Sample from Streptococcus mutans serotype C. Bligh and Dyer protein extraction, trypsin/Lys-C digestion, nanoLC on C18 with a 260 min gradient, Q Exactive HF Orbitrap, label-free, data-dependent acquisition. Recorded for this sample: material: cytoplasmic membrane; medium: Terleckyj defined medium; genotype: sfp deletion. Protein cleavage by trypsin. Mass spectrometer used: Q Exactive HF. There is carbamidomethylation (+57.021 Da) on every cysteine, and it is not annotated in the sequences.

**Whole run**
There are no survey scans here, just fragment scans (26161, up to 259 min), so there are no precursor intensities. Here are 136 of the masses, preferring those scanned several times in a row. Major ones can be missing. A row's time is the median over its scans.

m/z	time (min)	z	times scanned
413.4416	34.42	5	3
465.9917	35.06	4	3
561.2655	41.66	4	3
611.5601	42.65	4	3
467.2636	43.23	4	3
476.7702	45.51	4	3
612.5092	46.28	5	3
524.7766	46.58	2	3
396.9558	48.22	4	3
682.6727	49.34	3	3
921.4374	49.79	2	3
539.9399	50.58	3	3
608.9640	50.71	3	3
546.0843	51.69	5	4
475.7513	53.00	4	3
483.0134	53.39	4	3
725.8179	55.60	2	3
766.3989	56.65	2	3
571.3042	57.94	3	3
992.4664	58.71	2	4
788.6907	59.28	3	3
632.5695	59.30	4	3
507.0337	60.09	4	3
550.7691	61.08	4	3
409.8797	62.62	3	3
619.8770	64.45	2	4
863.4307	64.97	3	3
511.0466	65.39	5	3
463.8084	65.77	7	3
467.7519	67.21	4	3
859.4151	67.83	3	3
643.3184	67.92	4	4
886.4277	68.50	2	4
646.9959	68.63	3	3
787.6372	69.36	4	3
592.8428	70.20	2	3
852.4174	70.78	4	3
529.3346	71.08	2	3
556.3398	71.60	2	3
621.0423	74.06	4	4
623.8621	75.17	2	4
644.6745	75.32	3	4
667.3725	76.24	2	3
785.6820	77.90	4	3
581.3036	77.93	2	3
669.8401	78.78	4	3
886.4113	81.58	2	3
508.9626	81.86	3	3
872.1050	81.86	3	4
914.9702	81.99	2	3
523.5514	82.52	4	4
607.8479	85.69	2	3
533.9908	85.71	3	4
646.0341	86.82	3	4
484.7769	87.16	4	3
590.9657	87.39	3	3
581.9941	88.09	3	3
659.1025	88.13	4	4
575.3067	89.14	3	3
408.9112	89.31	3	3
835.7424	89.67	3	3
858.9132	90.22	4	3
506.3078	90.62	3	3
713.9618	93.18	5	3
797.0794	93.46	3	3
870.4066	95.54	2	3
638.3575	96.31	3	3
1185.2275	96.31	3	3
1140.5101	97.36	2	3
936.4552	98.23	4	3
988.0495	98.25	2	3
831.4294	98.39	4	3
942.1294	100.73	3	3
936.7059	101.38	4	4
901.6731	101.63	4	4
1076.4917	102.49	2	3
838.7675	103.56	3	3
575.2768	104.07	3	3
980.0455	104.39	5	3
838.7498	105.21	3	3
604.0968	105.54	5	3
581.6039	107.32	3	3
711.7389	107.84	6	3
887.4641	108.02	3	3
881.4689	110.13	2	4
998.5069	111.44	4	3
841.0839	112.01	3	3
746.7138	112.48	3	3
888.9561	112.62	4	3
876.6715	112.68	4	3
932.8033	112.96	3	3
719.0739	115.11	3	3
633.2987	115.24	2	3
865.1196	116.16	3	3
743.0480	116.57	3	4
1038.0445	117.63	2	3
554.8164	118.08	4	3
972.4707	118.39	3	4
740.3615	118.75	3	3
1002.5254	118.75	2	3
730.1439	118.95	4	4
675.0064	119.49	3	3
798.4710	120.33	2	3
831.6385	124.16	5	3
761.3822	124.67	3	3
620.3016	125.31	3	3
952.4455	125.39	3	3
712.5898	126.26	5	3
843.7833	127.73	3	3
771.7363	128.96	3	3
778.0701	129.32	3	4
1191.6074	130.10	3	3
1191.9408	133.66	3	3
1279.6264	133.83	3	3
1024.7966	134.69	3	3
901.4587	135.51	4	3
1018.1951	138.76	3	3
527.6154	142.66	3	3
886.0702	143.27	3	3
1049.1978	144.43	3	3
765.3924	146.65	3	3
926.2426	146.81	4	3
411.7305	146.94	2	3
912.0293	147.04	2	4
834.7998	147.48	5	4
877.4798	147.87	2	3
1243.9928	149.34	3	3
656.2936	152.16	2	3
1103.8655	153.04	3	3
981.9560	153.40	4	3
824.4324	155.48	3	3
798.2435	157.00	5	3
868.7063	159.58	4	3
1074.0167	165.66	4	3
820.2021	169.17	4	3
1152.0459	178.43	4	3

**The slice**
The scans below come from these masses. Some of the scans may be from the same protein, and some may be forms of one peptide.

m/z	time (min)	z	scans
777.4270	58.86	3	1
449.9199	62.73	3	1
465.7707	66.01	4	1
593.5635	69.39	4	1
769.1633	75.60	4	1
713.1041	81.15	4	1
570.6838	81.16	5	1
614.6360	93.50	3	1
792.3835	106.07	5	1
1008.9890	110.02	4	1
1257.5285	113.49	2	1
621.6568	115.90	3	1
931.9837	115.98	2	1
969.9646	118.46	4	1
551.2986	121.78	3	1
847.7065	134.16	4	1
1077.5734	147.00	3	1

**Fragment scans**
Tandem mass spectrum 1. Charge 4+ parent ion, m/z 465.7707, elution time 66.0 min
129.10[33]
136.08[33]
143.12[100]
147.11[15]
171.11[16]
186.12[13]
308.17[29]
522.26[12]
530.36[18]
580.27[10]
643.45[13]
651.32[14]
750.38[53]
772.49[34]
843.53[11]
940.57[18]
Ranked matches: {"AVVAHVDIDPAEIGKVVK": 0.90}
Source protein: Acetolactate synthase (IGS65_006660, A0AAX1K113)
Ion assignments: 143.12 = a2, 772.49 = y7, 129.10 = y1-H2O, 308.17 = int. VAH, 940.57 = y9, 530.36 = y5, 171.11 = b2, 147.11 = y1, 186.12 = int. GK, 643.45 = y6, 843.53 = y8

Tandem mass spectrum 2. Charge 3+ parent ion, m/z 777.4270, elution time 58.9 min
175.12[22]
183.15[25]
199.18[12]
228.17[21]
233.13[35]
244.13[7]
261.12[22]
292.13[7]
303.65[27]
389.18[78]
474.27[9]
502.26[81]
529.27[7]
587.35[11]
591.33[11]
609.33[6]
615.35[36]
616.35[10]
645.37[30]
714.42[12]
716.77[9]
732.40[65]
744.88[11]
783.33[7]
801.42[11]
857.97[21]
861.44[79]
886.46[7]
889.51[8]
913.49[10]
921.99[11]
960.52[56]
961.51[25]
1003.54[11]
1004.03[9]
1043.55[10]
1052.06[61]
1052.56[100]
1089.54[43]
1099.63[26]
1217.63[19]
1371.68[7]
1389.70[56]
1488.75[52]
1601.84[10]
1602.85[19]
Ranked matches: {"KVPYQLIVGDKEVESGTVNVR": 0.99}
Source protein: a variant or close relative of Threonine--tRNA ligase (thrS, Q8DT12)
Ion assignments: 1052.56 = y19++ isotope, 502.26 = int. PYQL, 861.44 = y8, 389.18 = int. PYQ, 732.40 = y7, 1052.06 = y19++, 960.52 = y9, 1389.70 = y13, 1488.75 = y14, 1089.54 = y10, 233.13 = int. PY-CO, 645.37 = y6, 261.12 = int. PY, 175.12 = y1, 228.17 = b2, 857.97 = y16++, 1602.85 = y15 isotope, 1217.63 = y11, 714.42 = int. PYQLIV, 921.99 = y17++, 744.88 = y14++, 801.42 = y15++, 1003.54 = y18++, 913.49 = b17-H2O++, 616.35 = b5, 1601.84 = y15, 1043.55 = y19-NH3++, 1371.68 = y13-H2O, 244.13 = int. DK, 292.13 = int. YQ, 609.33 = y11++

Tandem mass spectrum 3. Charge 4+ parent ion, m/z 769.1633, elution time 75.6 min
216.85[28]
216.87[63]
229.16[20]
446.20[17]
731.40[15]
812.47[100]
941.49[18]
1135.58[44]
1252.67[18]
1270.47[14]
Ranked matches: {"RVSSFNETTIKIPGYQPTIEPNNLQVK": 0.60}
Source protein: Acetolactate synthase (IGS65_006660, A0AAX1K113), if the peptide is right
Ion assignments: 812.47 = y7, 1135.58 = b10, 229.16 = y2-NH3, 1252.67 = y11, 941.49 = y8, 446.20 = int. PGYQ

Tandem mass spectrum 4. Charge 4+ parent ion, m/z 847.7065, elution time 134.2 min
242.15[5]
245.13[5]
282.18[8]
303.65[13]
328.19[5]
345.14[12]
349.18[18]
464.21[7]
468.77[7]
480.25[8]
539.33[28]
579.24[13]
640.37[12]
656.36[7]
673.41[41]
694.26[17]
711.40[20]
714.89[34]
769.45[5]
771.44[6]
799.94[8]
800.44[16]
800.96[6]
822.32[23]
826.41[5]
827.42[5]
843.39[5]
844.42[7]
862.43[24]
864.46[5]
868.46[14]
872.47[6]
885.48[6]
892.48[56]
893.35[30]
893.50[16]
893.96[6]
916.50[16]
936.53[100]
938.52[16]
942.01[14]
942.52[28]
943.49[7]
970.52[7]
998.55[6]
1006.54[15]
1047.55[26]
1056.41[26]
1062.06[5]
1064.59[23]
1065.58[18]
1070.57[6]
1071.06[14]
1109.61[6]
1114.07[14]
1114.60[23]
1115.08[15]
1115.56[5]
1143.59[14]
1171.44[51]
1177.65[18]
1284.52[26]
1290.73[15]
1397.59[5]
Ranked matches: {"LGKELDLFMISQEVGQGLPFWLPDGATIRR picked at isotope +1": 0.90}
Source protein: Threonine--tRNA ligase (thrS, Q8DT12)
Ion assignments: 892.48 = y16++, 673.41 = y6, 714.89 = y12++, 942.52 = y17++ isotope, 1047.55 = b9, 800.44 = y14++ isotope, 1006.54 = y18++, 1143.59 = b10-NH3, 868.46 = y8-NH3, 1114.07 = y20++, 942.01 = y17++, 345.14 = int. SQE, 282.18 = b3-NH3, 799.94 = y14++, 656.36 = b6, 1070.57 = y19++, 771.44 = y13++, 885.48 = y8, 1062.06 = y19-NH3++, 769.45 = b7

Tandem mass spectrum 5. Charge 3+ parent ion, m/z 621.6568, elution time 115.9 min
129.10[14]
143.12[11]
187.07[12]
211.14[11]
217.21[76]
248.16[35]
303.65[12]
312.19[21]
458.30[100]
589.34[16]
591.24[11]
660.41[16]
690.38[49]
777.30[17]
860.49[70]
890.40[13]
Ranked matches: {"DAFQEADIIGITMPITK": 0.99}
Source protein: Acetolactate synthase (IGS65_006660, A0AAX1K113)
Ion assignments: 458.30 = y4, 860.49 = y8, 690.38 = y6, 248.16 = y2, 312.19 = int. PIT, 777.30 = b7, 589.34 = y5, 129.10 = y1-H2O, 890.40 = b8, 187.07 = b2, 591.24 = b5, 211.14 = int. PI

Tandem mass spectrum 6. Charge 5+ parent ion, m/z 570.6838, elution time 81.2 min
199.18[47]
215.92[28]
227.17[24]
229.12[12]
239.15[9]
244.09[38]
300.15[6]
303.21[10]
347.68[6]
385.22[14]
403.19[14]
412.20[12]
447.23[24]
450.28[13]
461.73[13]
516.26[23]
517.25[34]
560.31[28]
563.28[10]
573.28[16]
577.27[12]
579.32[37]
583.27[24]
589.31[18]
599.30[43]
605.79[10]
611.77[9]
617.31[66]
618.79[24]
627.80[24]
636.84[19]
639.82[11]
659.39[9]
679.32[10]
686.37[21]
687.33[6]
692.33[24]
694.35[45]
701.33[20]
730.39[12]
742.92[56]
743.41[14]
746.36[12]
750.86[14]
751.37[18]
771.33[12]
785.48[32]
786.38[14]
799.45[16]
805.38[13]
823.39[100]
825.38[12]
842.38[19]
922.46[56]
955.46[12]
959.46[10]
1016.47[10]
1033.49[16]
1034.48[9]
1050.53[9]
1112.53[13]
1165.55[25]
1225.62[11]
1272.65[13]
Ranked matches: {"VREMTLNDGHTFVALDQVEDEFKR": 0.99}
Source protein: Threonine--tRNA ligase (thrS, Q8DT12)
Ion assignments: 823.39 = y6, 617.31 = b5, 922.46 = y7, 694.35 = y5, 599.30 = b5-H2O, 244.09 = int. DQ, 579.32 = y4, 517.25 = y8-NH3++, 1165.55 = y9, 583.27 = y9++, 627.80 = b11++, 618.79 = b11-H2O++, 692.33 = b12-H2O++, 516.26 = b4, 701.33 = b12++, 751.37 = b13++ isotope, 589.31 = a5, 1033.49 = y8-NH3, 750.86 = b13++, 786.38 = b14++, 385.22 = b3, 403.19 = y6-H2O++, 461.73 = y7++, 450.28 = y3, 805.38 = y6-H2O, 229.12 = int. LD, 730.39 = b6, 577.27 = b10++, 955.46 = b17-H2O++, 412.20 = y6++, 639.82 = y10++, 959.46 = b8, 1016.47 = b9, 303.21 = y2, 239.15 = b2-NH3, 1050.53 = y8, 300.15 = b5-H2O++, 347.68 = y5++

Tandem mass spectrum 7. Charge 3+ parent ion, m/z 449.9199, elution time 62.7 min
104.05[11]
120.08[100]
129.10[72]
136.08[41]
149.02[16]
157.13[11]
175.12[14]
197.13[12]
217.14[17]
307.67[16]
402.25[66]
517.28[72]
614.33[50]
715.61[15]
Ranked matches: {"MIKITFPDGAVR": 0.90}
Source protein: Threonine--tRNA ligase (thrS, Q8DT12)
Ion assignments: 120.08 = imm. F, 517.28 = y5, 402.25 = y4, 614.33 = y6, 217.14 = a2, 307.67 = y6++, 175.12 = y1, 104.05 = imm. M

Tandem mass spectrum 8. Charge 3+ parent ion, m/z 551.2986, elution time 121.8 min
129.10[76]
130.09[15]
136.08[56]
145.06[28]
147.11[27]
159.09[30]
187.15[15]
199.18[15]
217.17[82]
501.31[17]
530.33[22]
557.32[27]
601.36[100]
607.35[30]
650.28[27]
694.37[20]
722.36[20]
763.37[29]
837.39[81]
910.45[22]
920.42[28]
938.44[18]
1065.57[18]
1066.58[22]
Ranked matches: {"SGSEILLDTLANLGVK with a sodium ion in place of a proton (+21.982 Da); the site is not settled": 0.40}
Source protein: Acetolactate synthase (IGS65_006660, A0AAX1K113), if the peptide is right
Ion assignments: 601.36 = y6, 837.39 = b8, 129.10 = y1-H2O, 920.42 = b9-H2O, 145.06 = b2, 147.11 = y1, 530.33 = y5, 910.45 = a9, 722.36 = b7, 694.37 = a7, 938.44 = b9, 130.09 = y1-NH3

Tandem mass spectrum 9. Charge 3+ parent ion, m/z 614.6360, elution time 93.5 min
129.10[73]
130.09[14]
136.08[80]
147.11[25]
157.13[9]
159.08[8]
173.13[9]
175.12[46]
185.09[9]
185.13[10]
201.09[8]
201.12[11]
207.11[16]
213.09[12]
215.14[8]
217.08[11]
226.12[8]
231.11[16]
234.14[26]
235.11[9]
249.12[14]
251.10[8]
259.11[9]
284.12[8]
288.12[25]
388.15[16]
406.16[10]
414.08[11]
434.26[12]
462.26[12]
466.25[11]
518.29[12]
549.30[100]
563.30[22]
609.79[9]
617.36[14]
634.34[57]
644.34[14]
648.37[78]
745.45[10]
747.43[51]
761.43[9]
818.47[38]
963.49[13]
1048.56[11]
Ranked matches: {"EFEIGTTTSEIAESISK": 0.99}
Source protein: Threonine--tRNA ligase (thrS, Q8DT12)
Ion assignments: 129.10 = y1-H2O, 634.34 = y6, 747.43 = y7, 234.14 = y2, 147.11 = y1, 288.12 = int. AES, 563.30 = y5, 388.15 = b3-H2O, 249.12 = a2, 130.09 = y1-NH3, 963.49 = y9, 434.26 = y4, 406.16 = b3, 259.11 = b2-H2O

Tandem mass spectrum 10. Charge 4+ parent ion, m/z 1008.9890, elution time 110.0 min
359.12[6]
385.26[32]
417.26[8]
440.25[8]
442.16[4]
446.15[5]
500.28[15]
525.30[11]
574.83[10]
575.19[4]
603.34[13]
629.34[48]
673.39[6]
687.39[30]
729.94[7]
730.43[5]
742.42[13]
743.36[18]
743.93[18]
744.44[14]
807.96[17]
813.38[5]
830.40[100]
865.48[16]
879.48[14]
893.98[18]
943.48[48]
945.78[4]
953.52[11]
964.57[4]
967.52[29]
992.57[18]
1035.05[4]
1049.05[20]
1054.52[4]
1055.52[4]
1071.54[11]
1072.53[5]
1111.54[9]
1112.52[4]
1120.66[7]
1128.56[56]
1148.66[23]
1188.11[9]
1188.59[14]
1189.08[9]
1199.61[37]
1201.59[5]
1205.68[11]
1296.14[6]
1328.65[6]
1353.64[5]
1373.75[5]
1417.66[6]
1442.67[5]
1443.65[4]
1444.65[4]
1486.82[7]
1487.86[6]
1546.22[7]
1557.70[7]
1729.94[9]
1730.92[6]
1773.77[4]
Ranked matches: {"RLFPDIHLGVGPAIQDGFYYDTDNEAGQISNEDLPR": 0.99}
Source protein: Threonine--tRNA ligase (thrS, Q8DT12)
Ion assignments: 830.40 = y7, 1128.56 = y10, 943.48 = y8, 629.34 = b5, 1199.61 = y11, 385.26 = y3, 687.39 = b13++, 967.52 = b18++, 1148.66 = b10, 1049.05 = b19++, 743.36 = y6, 992.57 = b8, 743.93 = b14++, 893.98 = b17++, 807.96 = b15++, 865.48 = b16++, 500.28 = y4, 879.48 = b7, 603.34 = b11++, 742.42 = b6, 1205.68 = b11, 525.30 = b9++, 1071.54 = y9, 574.83 = b10++, 1111.54 = y10-NH3, 1188.11 = b21++, 1729.94 = b16, 417.26 = b3, 440.25 = b7++, 1120.66 = a10, 1557.70 = y14, 1296.14 = b23++, 1328.65 = y12, 1417.66 = b25++, 359.12 = int. DNE, 1442.67 = y13, 813.38 = y7-NH3, 1373.75 = b13, 446.15 = int. DTDN, 1773.77 = y16, 442.16 = int. YYD, 1054.52 = y9-NH3, 1055.52 = y9-NH3 isotope

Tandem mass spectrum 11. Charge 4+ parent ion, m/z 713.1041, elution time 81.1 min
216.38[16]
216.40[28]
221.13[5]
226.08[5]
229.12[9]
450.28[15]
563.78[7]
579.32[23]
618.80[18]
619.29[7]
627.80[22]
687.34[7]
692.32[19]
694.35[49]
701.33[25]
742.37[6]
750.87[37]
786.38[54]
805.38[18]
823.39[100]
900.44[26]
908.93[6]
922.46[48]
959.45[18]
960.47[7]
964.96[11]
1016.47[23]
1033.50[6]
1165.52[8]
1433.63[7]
Same neutral mass as scan 6, at another charge and at about the same time. Shared peaks include that scan's b12++, b13++, b14++, y3, y4, y5, y6 and y7.
Ranked matches: {"VREMTLNDGHTFVALDQVEDEFKR": 0.99}
Source protein: Threonine--tRNA ligase (thrS, Q8DT12)
Ion assignments: 823.39 = y6, 786.38 = b14++, 694.35 = y5, 922.46 = y7, 750.87 = b13++, 900.44 = b16++, 701.33 = b12++, 579.32 = y4, 1016.47 = b9, 627.80 = b11++, 692.32 = b12-H2O++, 618.80 = b11-H2O++, 959.45 = b8, 805.38 = y6-H2O, 450.28 = y3, 229.12 = int. LD, 619.29 = b11-NH3++, 908.93 = y15-NH3++, 1033.50 = y8-NH3

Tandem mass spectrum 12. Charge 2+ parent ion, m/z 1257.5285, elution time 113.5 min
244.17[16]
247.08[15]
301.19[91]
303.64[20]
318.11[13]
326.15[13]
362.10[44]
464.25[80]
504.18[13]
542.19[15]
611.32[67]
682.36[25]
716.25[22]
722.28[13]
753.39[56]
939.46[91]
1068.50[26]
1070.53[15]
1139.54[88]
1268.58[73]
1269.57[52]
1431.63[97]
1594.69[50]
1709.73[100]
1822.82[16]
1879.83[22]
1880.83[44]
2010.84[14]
Ranked matches: {"AAMDDMGLDYYEAEGEAAFYGPK": 0.99}
Source protein: Threonine--tRNA ligase (thrS, Q8DT12)
Ion assignments: 1709.73 = y15, 1431.63 = y13, 301.19 = y3, 939.46 = y9, 1139.54 = y11, 464.25 = y4, 1268.58 = y12, 611.32 = y5, 753.39 = y7, 1594.69 = y14, 362.10 = int. MDD, 1880.83 = y17 isotope, 1068.50 = y10, 682.36 = y6, 1879.83 = y17, 244.17 = y2, 1822.82 = y16, 247.08 = int. MD, 504.18 = b5, 318.11 = int. AMD

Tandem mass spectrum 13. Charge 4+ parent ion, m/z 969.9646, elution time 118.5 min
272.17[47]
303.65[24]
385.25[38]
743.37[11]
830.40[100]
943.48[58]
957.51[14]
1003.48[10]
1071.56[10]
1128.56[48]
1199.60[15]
Against scan 10, the neutral mass is about 156.10 Da lighter. Shared peaks include that scan's y3, y6, y7, y8, y9, y10 and y11.
Ranked matches: {"LFPDIHLGVGPAIQDGFYYDTDNEAGQISNEDLPR": 0.60}
Source protein: Threonine--tRNA ligase (thrS, Q8DT12), if the peptide is right
Ion assignments: 830.40 = y7, 943.48 = y8, 1128.56 = y10, 272.17 = y2, 385.25 = y3, 1199.60 = y11, 743.37 = y6, 1071.56 = y9

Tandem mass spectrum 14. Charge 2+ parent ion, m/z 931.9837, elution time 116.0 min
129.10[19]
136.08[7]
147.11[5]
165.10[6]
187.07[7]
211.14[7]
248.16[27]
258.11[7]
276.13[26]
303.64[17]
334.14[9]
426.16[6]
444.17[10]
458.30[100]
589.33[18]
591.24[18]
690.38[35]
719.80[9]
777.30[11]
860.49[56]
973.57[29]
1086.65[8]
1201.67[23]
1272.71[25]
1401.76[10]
Same neutral mass as scan 5, in a different charge state and at about the same time. The peaks in common include scan 5's b2, b5, b7, y2, y4, y5, y6 and y8.
Ranked matches: {"DAFQEADIIGITMPITK": 0.99}
Source protein: Acetolactate synthase (IGS65_006660, A0AAX1K113)
Ion assignments: 458.30 = y4, 860.49 = y8, 690.38 = y6, 973.57 = y9, 248.16 = y2, 276.13 = int. FQ, 1272.71 = y12, 1201.67 = y11, 129.10 = y1-H2O, 589.33 = y5, 591.24 = b5, 777.30 = b7, 1401.76 = y13, 444.17 = int. QEAD, 334.14 = b3, 1086.65 = y10, 211.14 = int. PI, 258.11 = int. QE, 187.07 = b2, 147.11 = y1

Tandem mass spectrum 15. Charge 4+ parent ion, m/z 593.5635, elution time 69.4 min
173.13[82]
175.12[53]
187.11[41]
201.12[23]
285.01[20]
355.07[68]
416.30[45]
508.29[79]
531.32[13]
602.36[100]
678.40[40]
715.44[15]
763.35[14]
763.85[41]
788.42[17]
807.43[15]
Ranked matches: {"QTHTESIAEFRENILADIKR": 0.90}
Source protein: Threonine--tRNA ligase (thrS, Q8DT12)
Ion assignments: 602.36 = y5, 173.13 = int. SI-CO, 175.12 = y1, 416.30 = y3, 763.85 = b13-NH3++, 201.12 = int. SI, 715.44 = y6, 763.35 = b13-H2O++, 531.32 = y4

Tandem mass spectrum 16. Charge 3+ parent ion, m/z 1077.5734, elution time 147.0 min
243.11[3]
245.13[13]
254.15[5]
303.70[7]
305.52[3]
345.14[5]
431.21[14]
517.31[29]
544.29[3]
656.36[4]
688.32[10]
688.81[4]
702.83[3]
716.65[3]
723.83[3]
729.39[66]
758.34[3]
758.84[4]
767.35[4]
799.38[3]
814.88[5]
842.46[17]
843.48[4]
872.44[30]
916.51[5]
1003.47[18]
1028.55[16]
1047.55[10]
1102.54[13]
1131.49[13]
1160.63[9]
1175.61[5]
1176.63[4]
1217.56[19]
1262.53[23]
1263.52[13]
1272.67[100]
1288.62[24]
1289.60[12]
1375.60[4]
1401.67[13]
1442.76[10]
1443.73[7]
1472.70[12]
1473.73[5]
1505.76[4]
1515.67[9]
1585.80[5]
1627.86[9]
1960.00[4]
Ranked matches: {"LGKELDLFMISQEVGQGLPFWLPDGATIR": 0.90}
Source protein: Threonine--tRNA ligase (thrS, Q8DT12)
Ion assignments: 1272.67 = y11, 729.39 = y7, 517.31 = y5, 842.46 = y8, 1028.55 = y9, 431.21 = int. PFW, 245.13 = int. MI, 1442.76 = y13, 1047.55 = b9, 1160.63 = b10, 1627.86 = y15, 1585.80 = b14-H2O, 1175.61 = y10, 916.51 = b8, 345.14 = int. SQE, 656.36 = b6, 544.29 = int. LPFW, 243.11 = int. GQG
Probably co-isolated: IPGQPSDYSEGMIASLLALADVMPTGYHAAR/3 at m/z 1077.86, with 872.44 = y8, 1003.47 = y9, 1102.54 = y10, 1131.49 = b11, 1217.56 = y11, 1262.53 = b12, 1375.60 = b13

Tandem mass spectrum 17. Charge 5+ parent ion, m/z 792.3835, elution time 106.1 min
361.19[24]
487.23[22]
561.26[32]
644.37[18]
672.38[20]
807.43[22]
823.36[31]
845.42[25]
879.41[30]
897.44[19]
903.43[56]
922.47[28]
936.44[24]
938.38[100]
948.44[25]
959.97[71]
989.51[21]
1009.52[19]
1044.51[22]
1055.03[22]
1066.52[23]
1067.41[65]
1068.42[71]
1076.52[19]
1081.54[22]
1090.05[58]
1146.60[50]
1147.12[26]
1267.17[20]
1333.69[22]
Ranked matches: {"RSESTFDDEPNFQLLAESYGISHYKLDN(deam)PLTLEK": 0.35}
Source protein: Acetolactate synthase (IGS65_006660, A0AAX1K113), if the peptide is right
Ion assignments: 938.38 = b8, 1068.42 = b9 isotope, 1067.41 = b9, 1090.05 = y19++, 1146.60 = y20++, 561.26 = b5, 823.36 = b7, 487.23 = int. PNFQ, 1081.54 = y19-NH3++, 1267.17 = y22++

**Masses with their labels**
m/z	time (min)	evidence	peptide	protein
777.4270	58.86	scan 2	KVPYQLIVGDKEVESGTVNVR	a variant or close relative of thrS
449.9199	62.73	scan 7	MIKITFPDGAVR	thrS
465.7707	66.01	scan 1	AVVAHVDIDPAEIGKVVK	Acetolactate synthase (A0AAX1K113)
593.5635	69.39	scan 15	QTHTESIAEFRENILADIKR	thrS
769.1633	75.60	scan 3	RVSSFNETTIKIPGYQPTIEPNNLQVK (uncertain)	Acetolactate synthase (A0AAX1K113), if the peptide is right
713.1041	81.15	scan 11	VREMTLNDGHTFVALDQVEDEFKR	thrS
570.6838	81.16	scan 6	VREMTLNDGHTFVALDQVEDEFKR	thrS
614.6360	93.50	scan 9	EFEIGTTTSEIAESISK	thrS
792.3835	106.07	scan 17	RSESTFDDEPNFQLLAESYGISHYKLDN(deam)PLTLEK (only a guess)	Acetolactate synthase (A0AAX1K113), if the peptide is right
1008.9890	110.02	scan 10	RLFPDIHLGVGPAIQDGFYYDTDNEAGQISNEDLPR	thrS
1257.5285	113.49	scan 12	AAMDDMGLDYYEAEGEAAFYGPK	thrS
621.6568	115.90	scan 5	DAFQEADIIGITMPITK	Acetolactate synthase (A0AAX1K113)
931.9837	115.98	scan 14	DAFQEADIIGITMPITK	Acetolactate synthase (A0AAX1K113)
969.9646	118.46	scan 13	LFPDIHLGVGPAIQDGFYYDTDNEAGQISNEDLPR (uncertain)	thrS, if the peptide is right
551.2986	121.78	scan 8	SGSEILLDTLANLGVK and a sodium ion in place of a proton (+21.982 Da), position not fixed by the fragments (only a guess)	Acetolactate synthase (A0AAX1K113), if the peptide is right
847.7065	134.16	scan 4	LGKELDLFMISQEVGQGLPFWLPDGATIRR picked at isotope +1	thrS
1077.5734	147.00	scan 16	LGKELDLFMISQEVGQGLPFWLPDGATIR	thrS

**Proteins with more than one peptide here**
- Scans 1, 5 and 14: 2 peptides of Acetolactate synthase (IGS65_006660, A0AAX1K113). These scans cover residues 117-133 and 302-319 of its 567 residues. Scans 3, 8 and 17 may belong here too.
- Scans 2, 4, 6, 7, 9, 10, 11, 12, 15 and 16: 9 peptides of Threonine--tRNA ligase (thrS, Q8DT12) or of its close relatives. Scan 13 may belong here too.